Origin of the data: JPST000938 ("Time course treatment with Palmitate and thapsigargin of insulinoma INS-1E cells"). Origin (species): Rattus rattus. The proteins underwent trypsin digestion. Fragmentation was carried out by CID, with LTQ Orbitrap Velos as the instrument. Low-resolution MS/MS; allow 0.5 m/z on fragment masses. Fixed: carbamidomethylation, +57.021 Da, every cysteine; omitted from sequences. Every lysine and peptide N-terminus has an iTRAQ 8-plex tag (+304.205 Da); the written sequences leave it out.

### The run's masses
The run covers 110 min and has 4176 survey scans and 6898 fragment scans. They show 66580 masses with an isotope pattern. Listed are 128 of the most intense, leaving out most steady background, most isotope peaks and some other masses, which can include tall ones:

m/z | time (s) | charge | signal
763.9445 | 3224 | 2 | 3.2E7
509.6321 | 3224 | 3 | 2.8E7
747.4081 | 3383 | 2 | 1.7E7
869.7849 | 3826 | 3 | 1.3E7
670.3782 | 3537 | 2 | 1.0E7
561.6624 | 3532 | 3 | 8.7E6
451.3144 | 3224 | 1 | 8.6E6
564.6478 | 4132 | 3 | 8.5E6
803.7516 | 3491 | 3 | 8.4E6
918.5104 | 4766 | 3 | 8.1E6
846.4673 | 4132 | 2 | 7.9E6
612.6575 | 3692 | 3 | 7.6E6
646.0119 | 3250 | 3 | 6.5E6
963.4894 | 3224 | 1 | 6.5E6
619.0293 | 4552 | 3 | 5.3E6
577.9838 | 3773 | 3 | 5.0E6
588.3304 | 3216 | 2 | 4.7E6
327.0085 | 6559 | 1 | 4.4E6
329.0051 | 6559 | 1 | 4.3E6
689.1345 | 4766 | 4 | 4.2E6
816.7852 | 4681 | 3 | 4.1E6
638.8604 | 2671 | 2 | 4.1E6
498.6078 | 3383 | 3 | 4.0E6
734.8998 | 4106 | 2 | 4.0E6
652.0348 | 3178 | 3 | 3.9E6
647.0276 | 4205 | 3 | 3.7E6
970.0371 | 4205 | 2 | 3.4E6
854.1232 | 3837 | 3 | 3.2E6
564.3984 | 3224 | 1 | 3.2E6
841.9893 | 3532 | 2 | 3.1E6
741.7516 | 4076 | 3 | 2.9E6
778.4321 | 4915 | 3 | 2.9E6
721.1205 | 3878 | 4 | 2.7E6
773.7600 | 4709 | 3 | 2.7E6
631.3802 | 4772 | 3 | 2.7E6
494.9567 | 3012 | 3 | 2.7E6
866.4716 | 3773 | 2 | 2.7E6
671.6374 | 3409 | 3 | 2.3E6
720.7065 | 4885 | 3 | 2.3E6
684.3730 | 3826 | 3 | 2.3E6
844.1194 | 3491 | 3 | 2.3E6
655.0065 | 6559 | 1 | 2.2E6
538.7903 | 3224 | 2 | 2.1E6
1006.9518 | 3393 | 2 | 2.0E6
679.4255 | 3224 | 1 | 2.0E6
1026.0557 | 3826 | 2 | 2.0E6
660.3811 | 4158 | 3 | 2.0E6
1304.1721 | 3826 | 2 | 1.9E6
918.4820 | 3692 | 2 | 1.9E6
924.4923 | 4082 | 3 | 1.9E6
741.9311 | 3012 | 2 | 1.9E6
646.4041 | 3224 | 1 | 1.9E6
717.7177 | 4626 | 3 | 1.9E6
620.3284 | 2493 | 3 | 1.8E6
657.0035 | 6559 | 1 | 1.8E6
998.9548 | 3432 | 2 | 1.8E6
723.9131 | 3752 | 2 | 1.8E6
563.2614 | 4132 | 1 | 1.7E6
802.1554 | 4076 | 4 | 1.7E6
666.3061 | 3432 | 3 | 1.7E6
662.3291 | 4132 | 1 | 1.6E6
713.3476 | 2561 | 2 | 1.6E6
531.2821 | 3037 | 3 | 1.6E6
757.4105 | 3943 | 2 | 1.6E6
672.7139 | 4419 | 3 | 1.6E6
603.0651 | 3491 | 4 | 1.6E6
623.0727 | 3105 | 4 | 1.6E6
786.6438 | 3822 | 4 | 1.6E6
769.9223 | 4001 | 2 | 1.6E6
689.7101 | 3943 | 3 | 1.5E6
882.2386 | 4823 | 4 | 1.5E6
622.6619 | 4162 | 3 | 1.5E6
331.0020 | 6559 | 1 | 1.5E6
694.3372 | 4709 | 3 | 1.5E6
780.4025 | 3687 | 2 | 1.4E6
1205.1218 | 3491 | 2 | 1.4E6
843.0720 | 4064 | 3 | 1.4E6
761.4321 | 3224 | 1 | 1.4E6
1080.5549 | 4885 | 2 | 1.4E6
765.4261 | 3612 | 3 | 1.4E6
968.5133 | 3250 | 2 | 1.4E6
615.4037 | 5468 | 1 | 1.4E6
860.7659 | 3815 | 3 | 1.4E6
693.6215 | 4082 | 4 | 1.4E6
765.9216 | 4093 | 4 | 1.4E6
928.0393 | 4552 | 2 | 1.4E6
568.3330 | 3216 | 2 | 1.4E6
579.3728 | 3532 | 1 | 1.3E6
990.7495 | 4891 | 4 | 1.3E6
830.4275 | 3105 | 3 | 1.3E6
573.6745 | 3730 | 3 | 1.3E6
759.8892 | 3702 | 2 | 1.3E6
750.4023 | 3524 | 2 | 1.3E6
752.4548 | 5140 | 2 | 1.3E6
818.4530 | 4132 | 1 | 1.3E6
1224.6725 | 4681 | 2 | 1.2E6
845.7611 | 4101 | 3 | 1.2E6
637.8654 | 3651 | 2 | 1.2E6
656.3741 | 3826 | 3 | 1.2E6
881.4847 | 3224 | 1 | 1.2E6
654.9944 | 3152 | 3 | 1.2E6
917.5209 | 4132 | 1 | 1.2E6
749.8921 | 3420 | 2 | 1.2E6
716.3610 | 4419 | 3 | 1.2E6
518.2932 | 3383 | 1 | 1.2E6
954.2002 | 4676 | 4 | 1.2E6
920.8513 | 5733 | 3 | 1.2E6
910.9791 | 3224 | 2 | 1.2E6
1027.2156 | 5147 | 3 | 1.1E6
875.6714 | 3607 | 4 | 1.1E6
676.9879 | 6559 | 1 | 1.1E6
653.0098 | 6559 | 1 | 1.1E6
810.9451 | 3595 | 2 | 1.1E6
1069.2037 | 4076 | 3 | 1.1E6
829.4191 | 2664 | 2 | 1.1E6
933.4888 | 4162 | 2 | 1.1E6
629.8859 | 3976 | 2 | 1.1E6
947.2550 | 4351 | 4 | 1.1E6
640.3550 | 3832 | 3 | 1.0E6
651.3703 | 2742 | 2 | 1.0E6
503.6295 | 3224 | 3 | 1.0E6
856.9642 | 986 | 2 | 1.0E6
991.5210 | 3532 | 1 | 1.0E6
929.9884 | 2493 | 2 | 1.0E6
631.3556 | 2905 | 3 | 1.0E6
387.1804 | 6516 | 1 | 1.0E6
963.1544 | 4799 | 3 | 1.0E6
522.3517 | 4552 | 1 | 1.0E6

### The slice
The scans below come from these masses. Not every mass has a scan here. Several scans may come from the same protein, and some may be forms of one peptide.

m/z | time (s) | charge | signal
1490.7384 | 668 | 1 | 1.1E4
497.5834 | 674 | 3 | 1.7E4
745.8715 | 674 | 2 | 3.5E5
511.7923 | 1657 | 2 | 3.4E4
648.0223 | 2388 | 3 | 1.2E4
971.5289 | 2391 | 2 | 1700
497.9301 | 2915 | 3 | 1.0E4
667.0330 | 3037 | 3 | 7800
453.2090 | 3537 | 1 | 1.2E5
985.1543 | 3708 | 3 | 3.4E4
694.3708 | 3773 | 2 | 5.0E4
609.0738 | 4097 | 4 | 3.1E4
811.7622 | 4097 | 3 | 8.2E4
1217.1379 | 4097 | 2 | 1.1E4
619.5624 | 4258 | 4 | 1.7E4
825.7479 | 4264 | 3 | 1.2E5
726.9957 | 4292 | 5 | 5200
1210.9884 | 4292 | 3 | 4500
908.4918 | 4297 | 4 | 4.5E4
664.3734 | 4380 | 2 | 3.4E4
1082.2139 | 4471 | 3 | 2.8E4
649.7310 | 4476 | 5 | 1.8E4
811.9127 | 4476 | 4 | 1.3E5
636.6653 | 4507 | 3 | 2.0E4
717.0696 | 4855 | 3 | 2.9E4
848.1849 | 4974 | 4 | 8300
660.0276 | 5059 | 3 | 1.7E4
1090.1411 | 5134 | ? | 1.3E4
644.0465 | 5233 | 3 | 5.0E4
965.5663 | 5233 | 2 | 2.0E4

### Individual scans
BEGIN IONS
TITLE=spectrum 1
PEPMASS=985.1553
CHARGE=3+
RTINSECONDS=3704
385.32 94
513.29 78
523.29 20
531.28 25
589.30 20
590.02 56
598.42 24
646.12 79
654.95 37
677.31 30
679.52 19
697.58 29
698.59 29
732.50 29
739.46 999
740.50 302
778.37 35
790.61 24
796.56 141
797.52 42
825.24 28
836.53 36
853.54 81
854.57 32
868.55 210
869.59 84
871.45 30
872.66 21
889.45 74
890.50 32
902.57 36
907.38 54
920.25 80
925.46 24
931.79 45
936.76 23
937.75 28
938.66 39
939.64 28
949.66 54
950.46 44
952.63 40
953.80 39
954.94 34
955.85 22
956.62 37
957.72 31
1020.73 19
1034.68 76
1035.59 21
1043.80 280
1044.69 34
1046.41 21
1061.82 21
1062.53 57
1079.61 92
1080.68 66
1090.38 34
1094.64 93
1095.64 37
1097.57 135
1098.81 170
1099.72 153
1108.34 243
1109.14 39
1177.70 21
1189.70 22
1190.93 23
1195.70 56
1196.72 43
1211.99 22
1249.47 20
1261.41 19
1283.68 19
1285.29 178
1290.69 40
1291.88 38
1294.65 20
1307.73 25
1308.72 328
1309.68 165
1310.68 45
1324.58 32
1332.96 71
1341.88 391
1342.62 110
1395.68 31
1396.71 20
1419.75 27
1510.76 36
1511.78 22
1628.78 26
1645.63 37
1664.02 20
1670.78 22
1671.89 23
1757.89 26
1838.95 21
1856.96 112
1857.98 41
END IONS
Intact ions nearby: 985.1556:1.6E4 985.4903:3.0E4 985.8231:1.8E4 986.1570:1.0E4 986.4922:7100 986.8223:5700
Peptide call: AM(+15.99)SSVGIQTISDCSVQTEPEQLPR - secure, 99%
Protein: Protein bassoon (Bsn, O88778, Rattus norvegicus)
Annotation: {"y(6)": 739.46, "b(22)++": 1341.88, "b(10)": 1308.72, "y(6) iso1": 740.50, "b(17)++": 1043.80, "b(18)++": 1108.34, "y(7)": 868.55, "b(21)++": 1285.29, "b(10) iso1": 1309.68, "b(5)": 796.56, "y(9)": 1097.57, "b(15)": 1856.96, "y(3)": 385.32, "b(8)": 1094.64, "y(19)++ or y(9)-H2O": 1079.61, "y(7) iso1": 869.59, "b(6)": 853.54, "b(15)-H2O++": 920.25, "y(4)": 513.29, "b(9)": 1195.70, "b(5) iso1": 797.52, "b(15) iso1": 1857.98, "b(8) iso1": 1095.64, "b(12)": 1510.76, "b(6) iso1": 854.57, "b(14)": 1757.89, "y(14)-NH3": 1628.78, "b(13) iso1": 1671.89, "b(12) iso1": 1511.78, "b(13)": 1670.78, "b(9)-H2O": 1177.70, "b(15)-H2O": 1838.95, "b(2)": 523.29, "y(11)": 1283.68}

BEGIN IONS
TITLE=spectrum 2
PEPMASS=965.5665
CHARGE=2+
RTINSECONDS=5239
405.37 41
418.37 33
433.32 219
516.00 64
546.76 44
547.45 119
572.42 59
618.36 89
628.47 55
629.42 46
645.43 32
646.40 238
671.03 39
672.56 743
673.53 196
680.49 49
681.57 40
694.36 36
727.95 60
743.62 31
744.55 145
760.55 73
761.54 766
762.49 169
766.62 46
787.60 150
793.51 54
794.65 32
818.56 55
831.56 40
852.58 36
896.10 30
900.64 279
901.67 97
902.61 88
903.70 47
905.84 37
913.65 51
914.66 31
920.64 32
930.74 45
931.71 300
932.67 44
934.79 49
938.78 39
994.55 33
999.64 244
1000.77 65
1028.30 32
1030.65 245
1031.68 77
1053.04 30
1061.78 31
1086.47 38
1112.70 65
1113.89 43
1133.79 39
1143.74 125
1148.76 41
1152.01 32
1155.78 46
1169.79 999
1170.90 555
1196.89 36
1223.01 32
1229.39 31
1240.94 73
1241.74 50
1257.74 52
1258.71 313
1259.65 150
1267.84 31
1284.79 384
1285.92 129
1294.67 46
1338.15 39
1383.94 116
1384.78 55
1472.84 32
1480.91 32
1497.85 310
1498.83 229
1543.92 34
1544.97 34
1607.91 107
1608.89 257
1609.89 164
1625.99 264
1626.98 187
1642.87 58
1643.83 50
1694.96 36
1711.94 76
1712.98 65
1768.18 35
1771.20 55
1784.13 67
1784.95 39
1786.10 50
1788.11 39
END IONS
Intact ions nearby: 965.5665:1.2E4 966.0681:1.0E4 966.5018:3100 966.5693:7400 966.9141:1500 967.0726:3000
Peptide call: QNVDGLVLDTLAVIR - secure, 99%
Protein: Ring finger and SPRY domain containing 1 (Rspry1, A0A0G2K1G4, Rattus norvegicus)
Annotation: {"y(11)": 1169.79, "b(4)": 761.54, "y(6)": 672.56, "y(11) iso1": 1170.90, "y(12)": 1284.79, "b(9)": 1258.71, "y(14)": 1497.85, "b(6)": 931.71, "y(8)": 900.64, "b(13)-NH3": 1625.99, "b(7)": 1030.65, "y(9)": 999.64, "b(3)": 646.40, "y(14) iso1": 1498.83, "b(1)": 433.32, "y(6) iso1": 673.53, "b(13)-NH3 iso1": 1626.98, "b(4) iso1": 762.49, "y(7)": 787.60, "b(9) iso1": 1259.65, "b(4)-NH3": 744.55, "y(12) iso1": 1285.92, "b(8)": 1143.74, "b(2)": 547.45, "y(13)": 1383.94, "y(8) iso1": 901.67, "a(3)": 618.36, "b(7) iso1": 1031.68, "y(10)": 1112.70, "y(9) iso1": 1000.77, "y(13) iso1": 1384.78, "b(3)-H2O": 628.47, "b(5)": 818.56, "b(6)-H2O": 913.65, "b(6) iso1": 932.67, "y(10) iso1": 1113.89, "a(1)": 405.37, "b(12)": 1543.92, "b(12) iso1": 1544.97, "b(11)": 1472.84, "y(14)-NH3": 1480.91, "y(12)-NH3": 1267.84}

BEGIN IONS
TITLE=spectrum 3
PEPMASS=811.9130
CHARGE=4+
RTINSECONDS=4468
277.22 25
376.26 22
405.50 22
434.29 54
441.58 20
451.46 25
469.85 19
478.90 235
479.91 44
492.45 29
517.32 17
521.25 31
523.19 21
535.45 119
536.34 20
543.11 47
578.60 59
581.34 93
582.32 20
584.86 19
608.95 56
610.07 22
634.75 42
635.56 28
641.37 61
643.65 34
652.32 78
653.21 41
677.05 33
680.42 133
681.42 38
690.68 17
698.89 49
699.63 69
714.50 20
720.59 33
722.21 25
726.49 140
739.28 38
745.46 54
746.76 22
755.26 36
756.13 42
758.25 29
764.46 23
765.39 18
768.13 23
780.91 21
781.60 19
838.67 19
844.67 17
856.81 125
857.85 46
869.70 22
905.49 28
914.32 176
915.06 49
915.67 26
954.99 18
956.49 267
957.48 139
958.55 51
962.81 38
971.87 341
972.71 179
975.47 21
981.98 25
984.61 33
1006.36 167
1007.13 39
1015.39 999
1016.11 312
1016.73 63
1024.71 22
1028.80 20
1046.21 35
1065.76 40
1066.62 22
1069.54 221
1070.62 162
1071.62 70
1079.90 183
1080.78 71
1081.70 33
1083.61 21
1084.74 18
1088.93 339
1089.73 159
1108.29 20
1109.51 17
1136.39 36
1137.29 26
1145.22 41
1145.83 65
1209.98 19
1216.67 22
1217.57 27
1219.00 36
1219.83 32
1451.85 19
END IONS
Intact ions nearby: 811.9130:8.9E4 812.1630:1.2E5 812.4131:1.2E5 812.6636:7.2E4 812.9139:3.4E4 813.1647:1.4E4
Peptide call: EM(+15.99)VEM(+15.99)LFSDDSDLQLATTQKFR - secure, 99%
Protein: Importin subunit alpha (Kpna6, Q3KR98, Rattus norvegicus)
Annotation: {"y(15)++": 1015.39, "y(14)++": 971.87, "y(16)++": 1088.93, "b(5)": 956.49, "b(5)++": 478.90, "b(6)": 1069.54, "y(16)-H2O++ or y(16)-NH3++": 1079.90, "y(13)++": 914.32, "y(15)-H2O++": 1006.36, "b(6) iso1": 1070.62, "y(16)+++": 726.49, "b(5) iso1": 957.48, "b(3)": 680.42, "y(12)++": 856.81, "b(6)++": 535.45, "b(2)": 581.34, "b(1)": 434.29, "y(17)++": 1145.22, "b(3) iso1": 681.42, "b(7)": 1216.67, "b(2) iso1": 582.32}

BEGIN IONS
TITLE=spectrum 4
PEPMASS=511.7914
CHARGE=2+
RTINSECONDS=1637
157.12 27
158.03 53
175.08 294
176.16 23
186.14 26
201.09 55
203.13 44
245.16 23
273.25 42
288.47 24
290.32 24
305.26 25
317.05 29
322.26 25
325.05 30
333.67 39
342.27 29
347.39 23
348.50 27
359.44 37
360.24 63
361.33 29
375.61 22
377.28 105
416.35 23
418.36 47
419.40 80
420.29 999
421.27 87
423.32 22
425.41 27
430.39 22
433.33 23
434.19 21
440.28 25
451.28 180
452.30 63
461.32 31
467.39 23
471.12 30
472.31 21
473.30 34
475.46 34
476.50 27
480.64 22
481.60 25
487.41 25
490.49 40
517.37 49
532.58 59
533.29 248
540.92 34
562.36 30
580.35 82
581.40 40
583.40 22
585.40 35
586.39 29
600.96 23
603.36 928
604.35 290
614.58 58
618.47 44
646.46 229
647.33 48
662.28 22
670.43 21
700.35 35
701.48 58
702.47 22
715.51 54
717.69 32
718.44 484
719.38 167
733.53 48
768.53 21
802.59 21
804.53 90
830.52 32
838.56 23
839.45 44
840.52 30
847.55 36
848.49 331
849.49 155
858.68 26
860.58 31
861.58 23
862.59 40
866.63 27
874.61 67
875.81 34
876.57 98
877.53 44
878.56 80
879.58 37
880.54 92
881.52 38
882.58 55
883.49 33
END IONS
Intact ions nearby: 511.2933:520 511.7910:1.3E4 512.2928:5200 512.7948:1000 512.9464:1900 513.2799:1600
Peptide call: not identified

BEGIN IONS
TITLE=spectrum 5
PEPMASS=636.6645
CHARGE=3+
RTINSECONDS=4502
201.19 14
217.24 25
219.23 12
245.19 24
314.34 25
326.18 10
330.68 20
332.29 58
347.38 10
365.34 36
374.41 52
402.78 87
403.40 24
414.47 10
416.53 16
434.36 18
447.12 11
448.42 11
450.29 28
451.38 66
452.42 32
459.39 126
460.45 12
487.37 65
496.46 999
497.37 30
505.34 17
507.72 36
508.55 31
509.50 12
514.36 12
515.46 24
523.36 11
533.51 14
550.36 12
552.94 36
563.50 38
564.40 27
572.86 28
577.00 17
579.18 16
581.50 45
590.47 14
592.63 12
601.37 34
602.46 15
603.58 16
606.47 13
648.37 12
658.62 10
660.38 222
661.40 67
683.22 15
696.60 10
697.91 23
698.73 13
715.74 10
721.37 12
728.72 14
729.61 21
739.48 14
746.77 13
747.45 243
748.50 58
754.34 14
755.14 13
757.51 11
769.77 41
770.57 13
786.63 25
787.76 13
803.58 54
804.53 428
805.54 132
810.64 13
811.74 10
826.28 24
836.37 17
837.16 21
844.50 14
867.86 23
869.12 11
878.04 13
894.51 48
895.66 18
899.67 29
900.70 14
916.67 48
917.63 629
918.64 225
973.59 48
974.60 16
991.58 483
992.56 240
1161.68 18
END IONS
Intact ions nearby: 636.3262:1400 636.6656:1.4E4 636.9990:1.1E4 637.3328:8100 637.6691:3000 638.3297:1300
Peptide call: EAELGLPFSPLCDR - secure, 99%
Protein: Dual specificity calcium/calmodulin-dependent 3',5'-cyclic nucleotide phosphodiesterase 1B (Pde1b, Q01066, Rattus norvegicus) (or a close relative)
Annotation: {"y(8)++": 496.46, "b(6)": 917.63, "y(8)": 991.58, "b(5)": 804.53, "y(6)": 747.45, "y(8) iso1": 992.56, "b(6) iso1": 918.64, "y(5)": 660.38, "b(5) iso1": 805.54, "b(6)++": 459.39, "b(5)++": 402.78, "y(5) iso1": 661.40, "y(6) iso1": 748.50, "y(8)-H2O": 973.59, "y(7)": 894.51, "y(9)++": 552.94, "b(6)-H2O": 899.67, "y(3)": 450.29, "y(7) iso1": 895.66, "y(8)-H2O iso1": 974.60, "b(6)-H2O iso1": 900.70}

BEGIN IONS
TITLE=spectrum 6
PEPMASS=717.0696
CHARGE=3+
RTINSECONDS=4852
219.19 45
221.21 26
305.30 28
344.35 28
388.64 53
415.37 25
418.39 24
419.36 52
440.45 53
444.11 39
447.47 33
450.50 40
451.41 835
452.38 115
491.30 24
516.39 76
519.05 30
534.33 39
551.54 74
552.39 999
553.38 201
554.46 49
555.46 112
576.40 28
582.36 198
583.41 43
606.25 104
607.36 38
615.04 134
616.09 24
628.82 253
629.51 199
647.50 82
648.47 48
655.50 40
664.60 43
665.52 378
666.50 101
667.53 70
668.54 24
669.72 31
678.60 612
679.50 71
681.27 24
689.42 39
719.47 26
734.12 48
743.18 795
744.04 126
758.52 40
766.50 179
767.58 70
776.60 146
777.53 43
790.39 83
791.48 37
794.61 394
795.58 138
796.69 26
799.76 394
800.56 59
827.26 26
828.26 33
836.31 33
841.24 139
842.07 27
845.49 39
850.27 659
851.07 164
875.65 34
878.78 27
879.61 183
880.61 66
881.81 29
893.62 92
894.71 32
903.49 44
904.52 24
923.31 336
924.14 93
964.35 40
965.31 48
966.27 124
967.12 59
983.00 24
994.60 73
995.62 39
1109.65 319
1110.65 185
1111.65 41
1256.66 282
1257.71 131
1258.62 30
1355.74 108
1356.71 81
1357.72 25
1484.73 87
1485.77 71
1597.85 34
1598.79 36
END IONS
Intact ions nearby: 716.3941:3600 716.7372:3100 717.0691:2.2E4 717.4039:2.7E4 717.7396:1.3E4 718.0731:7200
Peptide call: NYIALDDFVELTK - secure, 99%
Protein: Wolframin ER transmembrane glycoprotein (Wfs1, E9PT53, Rattus norvegicus)
Annotation: {"y(2)": 552.39, "y(1)": 451.41, "b(10)++": 743.18, "b(12)++": 850.27, "b(9)++": 678.60, "y(4)": 794.61, "b(11)++": 799.76, "y(3)": 665.52, "b(7)": 1109.65, "b(8)": 1256.66, "b(8)++": 628.82, "y(2) iso1": 553.38, "b(2)": 582.36, "b(7) iso1": 1110.65, "b(5)": 879.61, "b(4)": 766.50, "b(12)-H2O++": 841.24, "y(4) iso1": 795.58, "b(8) iso1": 1257.71, "y(1) iso1": 452.38, "b(7)++": 555.46, "b(9)": 1355.74, "y(3) iso1": 666.50, "y(5)": 893.62, "b(10)": 1484.73, "b(11)-H2O++": 790.39, "y(3)-H2O": 647.50, "b(9) iso1": 1356.71, "b(6)": 994.60, "b(10) iso1": 1485.77, "b(4) iso1": 767.58, "b(5) iso1": 880.61, "b(1)": 419.36, "b(2) iso1": 583.41, "b(6) iso1": 995.62, "b(11) iso1": 1598.79, "b(11)": 1597.85, "y(5)-H2O": 875.65, "y(5)++": 447.47, "y(5) iso1": 894.71}

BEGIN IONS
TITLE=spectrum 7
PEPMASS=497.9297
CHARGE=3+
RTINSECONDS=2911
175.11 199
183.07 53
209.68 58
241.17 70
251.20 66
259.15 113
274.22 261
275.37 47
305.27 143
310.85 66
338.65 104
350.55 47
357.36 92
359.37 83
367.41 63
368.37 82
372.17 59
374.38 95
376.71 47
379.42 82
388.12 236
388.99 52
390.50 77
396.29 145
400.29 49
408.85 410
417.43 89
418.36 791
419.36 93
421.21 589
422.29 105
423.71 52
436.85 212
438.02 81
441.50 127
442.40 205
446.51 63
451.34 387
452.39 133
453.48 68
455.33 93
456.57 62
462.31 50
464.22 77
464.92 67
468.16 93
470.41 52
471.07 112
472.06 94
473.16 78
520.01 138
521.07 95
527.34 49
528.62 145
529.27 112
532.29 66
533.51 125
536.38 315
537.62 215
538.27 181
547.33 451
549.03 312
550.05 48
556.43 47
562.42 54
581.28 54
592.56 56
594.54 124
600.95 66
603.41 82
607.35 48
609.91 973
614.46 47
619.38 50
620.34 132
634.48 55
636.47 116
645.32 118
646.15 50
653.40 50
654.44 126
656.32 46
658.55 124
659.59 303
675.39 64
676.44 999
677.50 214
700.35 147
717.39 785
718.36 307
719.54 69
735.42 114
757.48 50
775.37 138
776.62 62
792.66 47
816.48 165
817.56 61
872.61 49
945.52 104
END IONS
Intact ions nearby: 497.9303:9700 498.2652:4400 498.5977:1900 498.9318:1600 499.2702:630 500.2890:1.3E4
Peptide call: IEEVD(-18.01)AQM(+15.99)VR - probable, 90%
Protein: Cytochrome b-c1 complex subunit 1, mitochondrial (Uqcrc1, Q68FY0, Rattus norvegicus)
Annotation: {"b(3)": 676.44, "b(8)++": 609.91, "b(1)": 418.36, "y(6)": 717.39, "y(3)": 421.21, "b(2)": 547.33, "y(7)++": 408.85, "b(7)++": 536.38, "y(6) iso1": 718.36, "b(9)++": 659.59, "y(2)": 274.22, "b(3) iso1": 677.50, "b(5)++": 436.85, "y(1)": 175.11, "y(7)": 816.48, "y(6)-NH3": 700.35, "y(5)": 620.34, "y(3) iso1": 422.29, "y(8)": 945.52, "b(1) iso1": 419.36, "y(6)++": 359.37, "y(5)++": 310.85, "y(4)-NH3": 532.29, "y(7) iso1": 817.56, "b(4)-H2O": 757.48, "b(5)": 872.61}

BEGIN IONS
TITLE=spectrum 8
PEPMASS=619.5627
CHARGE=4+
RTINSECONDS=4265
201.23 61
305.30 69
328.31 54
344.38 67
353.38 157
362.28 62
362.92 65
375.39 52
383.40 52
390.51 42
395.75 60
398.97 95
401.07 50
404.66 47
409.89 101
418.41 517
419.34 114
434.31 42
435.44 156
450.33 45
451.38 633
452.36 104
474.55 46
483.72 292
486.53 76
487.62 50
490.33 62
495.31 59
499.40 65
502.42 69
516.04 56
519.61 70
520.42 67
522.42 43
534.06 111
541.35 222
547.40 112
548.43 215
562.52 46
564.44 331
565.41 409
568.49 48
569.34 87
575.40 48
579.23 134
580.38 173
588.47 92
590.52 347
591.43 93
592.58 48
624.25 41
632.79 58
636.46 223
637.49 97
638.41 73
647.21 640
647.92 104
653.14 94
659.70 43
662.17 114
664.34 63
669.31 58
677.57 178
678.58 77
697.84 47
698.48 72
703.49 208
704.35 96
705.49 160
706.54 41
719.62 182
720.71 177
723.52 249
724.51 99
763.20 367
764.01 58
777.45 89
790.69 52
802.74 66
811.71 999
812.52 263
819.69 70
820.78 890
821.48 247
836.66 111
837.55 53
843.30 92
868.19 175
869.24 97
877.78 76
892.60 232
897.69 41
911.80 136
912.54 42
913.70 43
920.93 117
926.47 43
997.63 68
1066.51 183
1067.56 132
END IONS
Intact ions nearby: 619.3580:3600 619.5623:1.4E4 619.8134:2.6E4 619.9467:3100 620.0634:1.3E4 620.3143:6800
Peptide call: LW(+31.99)SLDSDEPVADIEGHTVR - probable, 85%; or something unlisted - outside chance, 15%
Protein: U4/U6 small nuclear ribonucleoprotein Prp4 (Prpf4, D4A7J8, Rattus norvegicus)
Annotation: {"y(7)": 811.71, "y(15)++": 820.78, "b(1)": 418.41, "y(14)++": 763.20, "y(7) iso1": 812.52, "b(3)": 723.52, "b(2)": 636.46, "y(13)++": 719.62, "b(3)-H2O": 705.49, "y(17)++": 920.93, "b(1) iso1": 419.34, "y(12)++": 662.17, "b(4)": 836.66, "b(3) iso1": 724.51, "b(2) iso1": 637.49, "y(11)+++": 398.97, "y(5)": 569.34, "y(6)": 698.48, "y(9)": 997.63, "y(9)++": 499.40, "b(4) iso1": 837.55, "y(3)": 375.39, "y(8)": 926.47, "b(3)-H2O iso1": 706.54}

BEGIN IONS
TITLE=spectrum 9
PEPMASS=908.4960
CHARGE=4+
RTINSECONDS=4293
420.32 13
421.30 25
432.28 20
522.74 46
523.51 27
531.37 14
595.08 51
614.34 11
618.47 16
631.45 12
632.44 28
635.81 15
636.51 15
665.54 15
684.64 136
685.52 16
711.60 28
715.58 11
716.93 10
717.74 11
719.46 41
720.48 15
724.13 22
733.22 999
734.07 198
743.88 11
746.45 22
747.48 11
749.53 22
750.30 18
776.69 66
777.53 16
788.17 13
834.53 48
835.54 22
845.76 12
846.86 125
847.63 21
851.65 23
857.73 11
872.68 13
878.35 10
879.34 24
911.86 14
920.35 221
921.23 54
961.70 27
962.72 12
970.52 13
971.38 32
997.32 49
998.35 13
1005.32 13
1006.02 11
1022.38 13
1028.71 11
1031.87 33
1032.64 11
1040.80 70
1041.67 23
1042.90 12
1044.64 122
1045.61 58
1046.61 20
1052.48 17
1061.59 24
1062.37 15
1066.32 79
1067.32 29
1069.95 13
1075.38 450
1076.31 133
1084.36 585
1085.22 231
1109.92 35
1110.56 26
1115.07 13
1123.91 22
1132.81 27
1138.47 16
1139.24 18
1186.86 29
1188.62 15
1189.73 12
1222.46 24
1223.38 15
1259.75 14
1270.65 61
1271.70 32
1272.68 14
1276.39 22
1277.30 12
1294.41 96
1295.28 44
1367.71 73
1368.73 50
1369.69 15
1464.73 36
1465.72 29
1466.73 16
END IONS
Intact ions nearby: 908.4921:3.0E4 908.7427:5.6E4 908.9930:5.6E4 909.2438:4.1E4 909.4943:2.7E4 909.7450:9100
Peptide call: DLVTLDNLAKM(+15.99)PGSSPPPEPIDTSVISGR - secure, 99%
Protein: Marker of proliferation Ki-67 (Mki67, D4A0Y6, Rattus norvegicus)
Annotation: {"y(14)++": 733.22, "b(15)++": 1084.36, "b(7) or b(15)-H2O++": 1075.38, "b(11)++": 920.35, "y(13)++": 684.64, "b(10)++ or y(22)-H2O+++": 846.86, "y(10)": 1044.64, "b(19)++": 1294.41, "y(13)": 1367.71, "b(14)++": 1040.80, "y(15)++": 776.69, "y(12)": 1270.65, "y(10) iso1": 1045.61, "y(13) iso1": 1368.73, "y(8)": 834.53, "y(7)": 719.46, "y(14)": 1464.73, "y(12) iso1": 1271.70, "y(14) iso1": 1465.72, "y(20)++": 1186.86, "b(3)": 632.44, "b(16)++": 1132.81, "y(21)++": 1222.46, "y(8) iso1": 835.54, "y(4)": 432.28, "y(7) iso1": 720.48}

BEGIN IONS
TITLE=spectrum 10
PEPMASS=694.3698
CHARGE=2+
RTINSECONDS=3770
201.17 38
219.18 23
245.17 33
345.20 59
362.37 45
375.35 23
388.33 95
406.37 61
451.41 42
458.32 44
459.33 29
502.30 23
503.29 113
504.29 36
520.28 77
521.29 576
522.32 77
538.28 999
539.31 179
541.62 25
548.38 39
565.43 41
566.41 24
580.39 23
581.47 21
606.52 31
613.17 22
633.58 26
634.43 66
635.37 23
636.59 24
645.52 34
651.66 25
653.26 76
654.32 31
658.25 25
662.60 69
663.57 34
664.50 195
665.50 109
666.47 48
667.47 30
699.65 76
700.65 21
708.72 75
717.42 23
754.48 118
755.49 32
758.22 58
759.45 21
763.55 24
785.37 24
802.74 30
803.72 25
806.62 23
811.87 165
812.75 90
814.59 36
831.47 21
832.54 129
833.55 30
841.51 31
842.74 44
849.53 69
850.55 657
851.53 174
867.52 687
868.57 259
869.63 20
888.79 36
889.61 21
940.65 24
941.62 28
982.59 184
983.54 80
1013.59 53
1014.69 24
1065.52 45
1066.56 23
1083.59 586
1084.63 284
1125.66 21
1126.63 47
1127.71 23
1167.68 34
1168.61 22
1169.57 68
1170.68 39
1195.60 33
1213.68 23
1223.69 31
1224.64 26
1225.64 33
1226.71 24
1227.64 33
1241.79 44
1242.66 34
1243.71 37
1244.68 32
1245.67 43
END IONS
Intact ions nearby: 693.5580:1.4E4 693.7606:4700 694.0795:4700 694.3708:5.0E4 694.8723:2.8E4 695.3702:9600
Peptide call: TDLTDYLSR - secure, 99%
Protein: Cytochrome b-c1 complex subunit 1, mitochondrial (Uqcrc1, Q68FY0, Rattus norvegicus)
Annotation: {"y(4)": 538.28, "y(7)": 867.52, "b(5)": 850.55, "b(2)": 521.29, "y(7) iso1": 868.57, "y(8)": 982.59, "y(4) iso1": 539.31, "b(5) iso1": 851.53, "b(5)-H2O": 832.54, "y(6)": 754.48, "b(2)-H2O": 503.29, "y(8) iso1": 983.54, "b(2) iso1": 522.32, "y(7)-H2O": 849.53, "b(3)": 634.43, "b(1)": 406.37, "b(6)": 1013.59, "b(7)": 1126.63, "b(2)-H2O iso1": 504.29, "y(2)-NH3": 245.17, "b(8)-H2O": 1195.60, "y(6) iso1": 755.49, "a(3)": 606.52, "b(5)-H2O iso1": 833.55, "b(6) iso1": 1014.69, "b(4)-H2O": 717.42, "b(8)": 1213.68, "b(7) iso1": 1127.71, "y(3)": 375.35}

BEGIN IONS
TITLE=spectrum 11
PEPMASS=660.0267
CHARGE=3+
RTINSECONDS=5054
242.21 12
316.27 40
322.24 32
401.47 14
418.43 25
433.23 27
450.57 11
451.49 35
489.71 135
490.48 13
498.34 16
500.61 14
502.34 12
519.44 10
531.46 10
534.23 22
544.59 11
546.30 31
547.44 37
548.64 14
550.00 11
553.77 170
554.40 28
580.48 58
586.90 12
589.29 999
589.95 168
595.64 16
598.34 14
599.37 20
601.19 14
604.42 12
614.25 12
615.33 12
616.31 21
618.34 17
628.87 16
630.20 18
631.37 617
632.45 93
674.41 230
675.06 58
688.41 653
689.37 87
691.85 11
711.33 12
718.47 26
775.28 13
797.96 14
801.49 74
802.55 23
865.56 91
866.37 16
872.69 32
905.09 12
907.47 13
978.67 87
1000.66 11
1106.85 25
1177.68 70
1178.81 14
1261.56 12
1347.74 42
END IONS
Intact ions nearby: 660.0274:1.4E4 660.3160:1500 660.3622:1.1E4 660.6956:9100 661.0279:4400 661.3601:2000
Peptide call: LADNFIQALGPPDFR - secure, 99%
Protein: Leucine-rich repeat and fibronectin type-III domain-containing protein 4 (Lrfn4, D4ABX8, Rattus norvegicus)
Annotation: {"b(8)++": 589.29, "y(6)": 688.41, "y(5)": 631.37, "b(10)++": 674.41, "b(7)++": 553.77, "b(6)++": 489.71, "y(5) iso1": 632.45, "b(5)": 865.56, "y(6) iso1": 689.37, "b(6)": 978.67, "y(7)": 801.49, "b(8)": 1177.68, "b(8)-H2O++": 580.48, "b(10)": 1347.74, "y(5)++": 316.27, "y(2)": 322.24, "y(8)": 872.69, "b(4)": 718.47, "b(1)": 418.43, "b(7)": 1106.85, "y(7) iso1": 802.55, "y(4)": 534.23, "b(5) iso1": 866.37, "b(8) iso1": 1178.81}

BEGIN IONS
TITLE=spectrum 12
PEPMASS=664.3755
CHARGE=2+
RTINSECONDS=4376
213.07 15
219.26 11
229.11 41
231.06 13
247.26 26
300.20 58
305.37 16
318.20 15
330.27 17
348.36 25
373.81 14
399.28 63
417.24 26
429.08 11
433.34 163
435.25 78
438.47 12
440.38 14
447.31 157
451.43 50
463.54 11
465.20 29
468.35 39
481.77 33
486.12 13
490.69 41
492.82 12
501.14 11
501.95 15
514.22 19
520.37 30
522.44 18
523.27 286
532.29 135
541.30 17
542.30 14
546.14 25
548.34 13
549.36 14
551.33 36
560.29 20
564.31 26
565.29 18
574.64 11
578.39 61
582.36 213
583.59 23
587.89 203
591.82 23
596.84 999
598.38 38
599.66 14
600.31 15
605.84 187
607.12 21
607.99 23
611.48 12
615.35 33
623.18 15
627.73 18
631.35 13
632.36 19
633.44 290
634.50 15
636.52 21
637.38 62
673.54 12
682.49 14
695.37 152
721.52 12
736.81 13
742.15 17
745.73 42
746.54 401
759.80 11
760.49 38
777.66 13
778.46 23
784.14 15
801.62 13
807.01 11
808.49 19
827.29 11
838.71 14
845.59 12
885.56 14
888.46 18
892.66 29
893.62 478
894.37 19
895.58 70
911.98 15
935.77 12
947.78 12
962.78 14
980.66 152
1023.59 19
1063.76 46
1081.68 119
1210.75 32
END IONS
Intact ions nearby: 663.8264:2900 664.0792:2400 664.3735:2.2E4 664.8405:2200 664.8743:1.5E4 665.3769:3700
Peptide call: QSILFSTEV - secure, 99%
Protein: Breakpoint cluster region protein (Bcr, F1LXF1, Rattus norvegicus)
Annotation: {"b(5)": 893.62, "b(4)": 746.54, "b(3)": 633.44, "y(5)": 582.36, "b(1)": 433.34, "b(6)": 980.66, "y(6)": 695.37, "b(7)": 1081.68, "y(4)": 435.25, "y(8)": 895.58, "b(7)-H2O": 1063.76, "y(2)-H2O": 229.11, "b(3)-H2O": 615.35, "b(8)": 1210.75, "b(2)": 520.37, "y(2)": 247.26, "y(5)-H2O": 564.31, "y(4)-H2O": 417.24, "y(3)": 348.36, "b(3) iso1": 634.50}

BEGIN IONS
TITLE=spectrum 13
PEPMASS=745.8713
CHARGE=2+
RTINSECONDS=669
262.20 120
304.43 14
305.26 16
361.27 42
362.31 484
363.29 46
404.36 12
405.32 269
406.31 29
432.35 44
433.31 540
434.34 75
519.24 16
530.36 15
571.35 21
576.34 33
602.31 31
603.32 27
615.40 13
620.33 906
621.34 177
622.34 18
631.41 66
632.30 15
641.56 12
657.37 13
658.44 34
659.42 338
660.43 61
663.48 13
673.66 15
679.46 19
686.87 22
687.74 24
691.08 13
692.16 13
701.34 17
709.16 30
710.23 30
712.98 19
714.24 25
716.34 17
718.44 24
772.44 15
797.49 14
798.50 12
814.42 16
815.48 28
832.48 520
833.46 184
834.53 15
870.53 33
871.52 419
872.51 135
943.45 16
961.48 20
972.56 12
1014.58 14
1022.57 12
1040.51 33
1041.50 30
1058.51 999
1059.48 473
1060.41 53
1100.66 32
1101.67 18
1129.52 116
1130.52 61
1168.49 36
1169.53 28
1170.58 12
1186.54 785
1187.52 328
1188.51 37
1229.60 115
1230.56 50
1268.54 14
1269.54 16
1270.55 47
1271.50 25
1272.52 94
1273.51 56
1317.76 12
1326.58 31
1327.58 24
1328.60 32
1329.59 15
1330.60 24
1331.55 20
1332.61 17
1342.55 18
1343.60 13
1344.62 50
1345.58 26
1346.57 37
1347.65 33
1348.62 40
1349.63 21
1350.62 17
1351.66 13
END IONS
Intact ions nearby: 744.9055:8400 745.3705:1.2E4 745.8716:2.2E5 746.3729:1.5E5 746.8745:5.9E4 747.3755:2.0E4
Peptide call: GAPEPDTQESR - secure, 99%
Protein: NAD-dependent protein deacylase sirtuin-5, mitochondrial (Sirt5, Q68FX9, Rattus norvegicus)
Annotation: {"y(9)": 1058.51, "y(5)": 620.33, "b(2)": 433.31, "y(7)": 832.48, "b(1)": 362.31, "y(9) iso1": 1059.48, "b(6)": 871.52, "b(4)": 659.42, "a(2)": 405.32, "y(7) iso1": 833.46, "y(5) iso1": 621.34, "b(6) iso1": 872.51, "y(2)": 262.20, "y(10)": 1129.52, "b(9)": 1229.60, "b(2) iso1": 434.34, "a(4)": 631.41, "b(4) iso1": 660.43, "y(10) iso1": 1130.52, "b(9) iso1": 1230.56, "b(1) iso1": 363.29, "y(9)-H2O": 1040.51, "b(8)": 1100.66, "y(5)-H2O": 602.31, "y(7)-NH3": 815.48, "b(8) iso1": 1101.67}

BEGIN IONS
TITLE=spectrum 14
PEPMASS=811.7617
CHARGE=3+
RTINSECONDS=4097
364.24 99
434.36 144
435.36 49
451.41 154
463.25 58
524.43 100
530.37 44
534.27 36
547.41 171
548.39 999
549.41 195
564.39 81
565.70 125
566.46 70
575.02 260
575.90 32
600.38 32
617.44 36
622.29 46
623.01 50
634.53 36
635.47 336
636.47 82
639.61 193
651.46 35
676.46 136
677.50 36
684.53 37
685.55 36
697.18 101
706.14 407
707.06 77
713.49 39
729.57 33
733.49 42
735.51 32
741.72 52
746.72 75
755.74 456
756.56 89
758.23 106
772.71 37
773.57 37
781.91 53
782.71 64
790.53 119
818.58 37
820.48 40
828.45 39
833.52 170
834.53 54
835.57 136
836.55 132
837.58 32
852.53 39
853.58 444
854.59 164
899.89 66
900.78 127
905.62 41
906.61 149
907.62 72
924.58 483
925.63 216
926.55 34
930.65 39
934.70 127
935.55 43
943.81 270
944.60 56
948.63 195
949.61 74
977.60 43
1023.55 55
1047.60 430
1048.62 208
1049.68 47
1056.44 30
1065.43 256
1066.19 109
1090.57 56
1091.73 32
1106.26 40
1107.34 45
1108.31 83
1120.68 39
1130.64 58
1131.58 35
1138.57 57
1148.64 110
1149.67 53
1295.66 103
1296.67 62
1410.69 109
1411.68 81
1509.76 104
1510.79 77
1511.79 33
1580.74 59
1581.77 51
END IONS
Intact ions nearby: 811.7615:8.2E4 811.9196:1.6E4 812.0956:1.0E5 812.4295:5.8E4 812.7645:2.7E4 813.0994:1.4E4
Peptide call: EIEGSQVTFDVAW(+31.99)SPK - probable, 90%
Protein: Di-N-acetylchitobiase (Ctbs, Q01460, Rattus norvegicus)
Annotation: {"y(2)": 548.39, "y(5)": 924.58, "b(11)++": 755.74, "y(4)": 853.58, "b(7)": 1047.60, "b(10)++": 706.14, "y(3)": 635.47, "b(14)++ or y(14)++": 943.81, "b(8)++": 575.02, "y(5) iso1": 925.63, "b(7) iso1": 1048.62, "b(6)": 948.63, "y(2) iso1": 549.41, "b(9)-H2O++": 639.61, "b(2)": 547.41, "y(4) iso1": 854.59, "y(1)": 451.41, "y(5)-H2O": 906.61, "b(1)": 434.36, "b(3)": 676.46, "y(4)-H2O": 835.57, "b(14)-H2O++": 934.70, "b(8)": 1148.64, "b(10)": 1410.69, "b(11)": 1509.76, "b(9)": 1295.66, "b(10)-H2O++": 697.18, "b(7)++": 524.43, "y(3) iso1": 636.47, "b(10) iso1": 1411.68, "b(11) iso1": 1510.79, "b(6) iso1": 949.61, "b(9) iso1": 1296.67, "b(8)-H2O": 1130.64, "b(8) iso1": 1149.67, "b(1) iso1": 435.36, "b(4)": 733.49, "b(5)": 820.48, "y(7)-H2O": 1120.68, "b(6)-H2O": 930.65, "y(3)-H2O": 617.44, "b(3) iso1": 677.50, "b(8)-H2O iso1": 1131.58}

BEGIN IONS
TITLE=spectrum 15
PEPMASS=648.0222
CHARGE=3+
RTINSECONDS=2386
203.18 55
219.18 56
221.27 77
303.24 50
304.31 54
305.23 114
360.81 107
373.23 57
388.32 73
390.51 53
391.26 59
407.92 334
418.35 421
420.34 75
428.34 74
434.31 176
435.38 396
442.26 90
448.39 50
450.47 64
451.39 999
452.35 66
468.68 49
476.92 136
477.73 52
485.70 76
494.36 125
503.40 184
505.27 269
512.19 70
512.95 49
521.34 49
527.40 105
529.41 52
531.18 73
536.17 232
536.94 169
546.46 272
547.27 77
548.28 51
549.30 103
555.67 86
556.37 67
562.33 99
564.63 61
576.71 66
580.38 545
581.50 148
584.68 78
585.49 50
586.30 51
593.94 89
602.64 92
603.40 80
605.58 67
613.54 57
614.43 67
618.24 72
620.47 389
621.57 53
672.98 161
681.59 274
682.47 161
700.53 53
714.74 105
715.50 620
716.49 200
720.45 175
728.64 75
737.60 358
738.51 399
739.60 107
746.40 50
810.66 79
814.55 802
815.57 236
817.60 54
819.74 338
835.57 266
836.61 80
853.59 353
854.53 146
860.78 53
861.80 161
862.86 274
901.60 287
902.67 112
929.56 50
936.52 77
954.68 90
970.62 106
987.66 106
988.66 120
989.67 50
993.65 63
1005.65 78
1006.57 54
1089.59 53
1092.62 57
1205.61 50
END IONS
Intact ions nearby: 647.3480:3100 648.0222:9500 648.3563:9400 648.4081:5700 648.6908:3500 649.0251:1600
Peptide call: EAPIVSSTDGTEK - secure, 99%
Protein: Solute carrier family 25 member 33 (Slc25a33, B2RZ89, Rattus norvegicus)
Annotation: {"y(1)": 451.39, "b(5)": 814.55, "b(4)": 715.50, "y(2)": 580.38, "y(4)": 738.51, "b(12)-H2O++": 737.60, "y(5)": 853.59, "b(5)++": 407.92, "b(6)": 901.60, "y(3)": 681.59, "b(2)": 505.27, "y(5)-H2O": 835.57, "b(5) iso1": 815.57, "b(4) iso1": 716.49, "b(1)": 434.31, "y(4)-H2O": 720.45, "b(11)-H2O++": 672.98, "y(3) iso1": 682.47, "y(2) iso1": 581.50, "y(5) iso1": 854.53, "b(7)": 988.66, "b(6) iso1": 902.67, "y(4) iso1": 739.60, "b(7)-H2O": 970.62, "y(2)-H2O": 562.33, "y(6)": 954.68, "b(9)-H2O++": 593.94, "y(5)-H2O iso1": 836.61, "y(6)-H2O": 936.52, "y(9)++": 614.43, "y(1) iso1": 452.35, "b(8)": 1089.59, "b(7) iso1": 989.67, "y(7)++": 521.34}

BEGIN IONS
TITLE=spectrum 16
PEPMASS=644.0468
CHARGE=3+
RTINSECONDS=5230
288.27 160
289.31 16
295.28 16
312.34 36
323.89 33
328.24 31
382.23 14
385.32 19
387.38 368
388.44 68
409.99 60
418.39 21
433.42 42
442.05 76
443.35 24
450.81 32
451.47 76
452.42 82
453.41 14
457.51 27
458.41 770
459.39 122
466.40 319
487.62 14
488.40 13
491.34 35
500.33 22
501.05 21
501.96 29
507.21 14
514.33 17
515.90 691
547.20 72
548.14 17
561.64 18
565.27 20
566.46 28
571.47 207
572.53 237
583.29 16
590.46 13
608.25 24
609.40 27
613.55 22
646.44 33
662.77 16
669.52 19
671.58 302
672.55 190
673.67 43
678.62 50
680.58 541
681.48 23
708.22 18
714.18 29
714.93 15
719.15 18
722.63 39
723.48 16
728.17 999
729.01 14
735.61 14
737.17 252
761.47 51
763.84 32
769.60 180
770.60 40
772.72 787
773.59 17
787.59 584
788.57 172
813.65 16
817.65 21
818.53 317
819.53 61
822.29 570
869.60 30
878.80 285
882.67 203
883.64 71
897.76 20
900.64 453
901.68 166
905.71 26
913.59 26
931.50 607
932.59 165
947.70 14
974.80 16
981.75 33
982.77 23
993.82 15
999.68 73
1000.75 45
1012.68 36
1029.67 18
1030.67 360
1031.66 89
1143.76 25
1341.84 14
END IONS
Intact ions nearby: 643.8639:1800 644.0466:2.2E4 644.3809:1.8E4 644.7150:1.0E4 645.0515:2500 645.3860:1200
The same neutral mass as scan 2, at another charge and at about the same time. Shared peaks include scan 2's b(5), b(6), b(7), b(8), y(6), y(7), y(8) and y(9).
Peptide call: QNVDGLVLDTLAVIR - secure, 99%
Protein: Ring finger and SPRY domain containing 1 (Rspry1, A0A0G2K1G4, Rattus norvegicus)
Annotation: {"b(11)-H2O++": 728.17, "b(12)++": 772.72, "y(4)": 458.41, "b(7)++": 515.90, "b(6)": 931.50, "y(7)": 787.59, "b(13)++": 822.29, "b(10)++": 680.58, "y(8)": 900.64, "y(3)": 387.38, "b(7)": 1030.67, "b(6)++": 466.40, "b(5)": 818.53, "b(10)-H2O++": 671.58, "b(14)++": 878.80, "b(11)++": 737.17, "b(8)++": 572.53, "y(5)": 571.47, "y(8)-H2O": 882.67, "y(6)": 672.55, "y(7)-H2O": 769.60, "y(7) iso1": 788.57, "y(8) iso1": 901.68, "b(6) iso1": 932.59, "y(2)": 288.27, "y(4) iso1": 459.39, "b(7) iso1": 1031.66, "y(9)": 999.68, "y(3) iso1": 388.44, "b(5) iso1": 819.53, "b(4)": 761.47, "y(9) iso1": 1000.75, "y(6) iso1": 673.67, "b(1)": 433.42, "y(7)-H2O iso1": 770.60, "b(7)-H2O": 1012.68, "b(3)": 646.44, "y(8)++": 450.81, "b(14)-H2O++": 869.60, "b(6)-H2O": 913.59, "b(8)": 1143.76, "y(9)++": 500.33}

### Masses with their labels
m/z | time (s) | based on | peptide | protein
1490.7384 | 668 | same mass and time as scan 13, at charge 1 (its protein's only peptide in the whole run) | GAPEPDTQESR | Sirt5 (rests on one peptide)
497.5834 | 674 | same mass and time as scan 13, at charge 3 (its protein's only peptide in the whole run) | GAPEPDTQESR | Sirt5 (rests on one peptide)
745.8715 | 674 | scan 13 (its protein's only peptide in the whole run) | GAPEPDTQESR | Sirt5 (rests on one peptide)
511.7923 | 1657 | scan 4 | unknown | -
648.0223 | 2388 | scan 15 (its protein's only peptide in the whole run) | EAPIVSSTDGTEK | Slc25a33 (rests on one peptide)
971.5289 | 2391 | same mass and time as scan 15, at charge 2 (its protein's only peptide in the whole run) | EAPIVSSTDGTEK | Slc25a33 (rests on one peptide)
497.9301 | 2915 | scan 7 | IEEVD(-18.01)AQM(+15.99)VR | Uqcrc1
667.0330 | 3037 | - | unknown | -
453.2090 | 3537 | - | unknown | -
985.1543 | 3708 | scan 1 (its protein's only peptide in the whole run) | AM(+15.99)SSVGIQTISDCSVQTEPEQLPR | Bsn (rests on one peptide)
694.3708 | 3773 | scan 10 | TDLTDYLSR | Uqcrc1
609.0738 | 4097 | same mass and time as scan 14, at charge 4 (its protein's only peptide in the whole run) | EIEGSQVTFDVAW(+31.99)SPK | Ctbs (rests on one peptide)
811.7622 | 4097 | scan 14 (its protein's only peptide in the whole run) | EIEGSQVTFDVAW(+31.99)SPK | Ctbs (rests on one peptide)
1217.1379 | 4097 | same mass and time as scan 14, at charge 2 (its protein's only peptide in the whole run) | EIEGSQVTFDVAW(+31.99)SPK | Ctbs (rests on one peptide)
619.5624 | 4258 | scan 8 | LW(+31.99)SLDSDEPVADIEGHTVR | Prpf4
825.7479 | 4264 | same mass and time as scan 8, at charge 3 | LW(+31.99)SLDSDEPVADIEGHTVR | Prpf4
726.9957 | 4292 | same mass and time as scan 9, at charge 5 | DLVTLDNLAKM(+15.99)PGSSPPPEPIDTSVISGR | Mki67
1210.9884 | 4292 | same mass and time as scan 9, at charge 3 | DLVTLDNLAKM(+15.99)PGSSPPPEPIDTSVISGR | Mki67
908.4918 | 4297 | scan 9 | DLVTLDNLAKM(+15.99)PGSSPPPEPIDTSVISGR | Mki67
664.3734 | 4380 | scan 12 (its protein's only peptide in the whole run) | QSILFSTEV | Bcr (rests on one peptide)
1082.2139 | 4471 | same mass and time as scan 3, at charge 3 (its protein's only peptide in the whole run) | EM(+15.99)VEM(+15.99)LFSDDSDLQLATTQKFR | Kpna6 (rests on one peptide)
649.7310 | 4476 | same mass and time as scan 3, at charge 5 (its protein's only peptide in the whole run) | EM(+15.99)VEM(+15.99)LFSDDSDLQLATTQKFR | Kpna6 (rests on one peptide)
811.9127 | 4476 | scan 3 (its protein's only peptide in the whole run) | EM(+15.99)VEM(+15.99)LFSDDSDLQLATTQKFR | Kpna6 (rests on one peptide)
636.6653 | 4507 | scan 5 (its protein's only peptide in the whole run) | EAELGLPFSPLCDR | Pde1b (or a close relative) (rests on one peptide)
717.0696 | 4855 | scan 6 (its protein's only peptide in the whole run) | NYIALDDFVELTK | Wfs1 (rests on one peptide)
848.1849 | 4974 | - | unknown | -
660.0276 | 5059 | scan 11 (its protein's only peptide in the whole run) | LADNFIQALGPPDFR | Lrfn4 (rests on one peptide)
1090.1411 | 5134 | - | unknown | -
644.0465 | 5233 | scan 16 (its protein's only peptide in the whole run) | QNVDGLVLDTLAVIR | Rspry1 (rests on one peptide)
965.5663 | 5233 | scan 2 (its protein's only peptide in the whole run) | QNVDGLVLDTLAVIR | Rspry1 (rests on one peptide)

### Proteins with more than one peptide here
- Scans 7 and 10: 2 peptides of Cytochrome b-c1 complex subunit 1, mitochondrial (Uqcrc1, Q68FY0, Rattus norvegicus). These scans cover residues 214-222 and 433-442 of its 480 residues.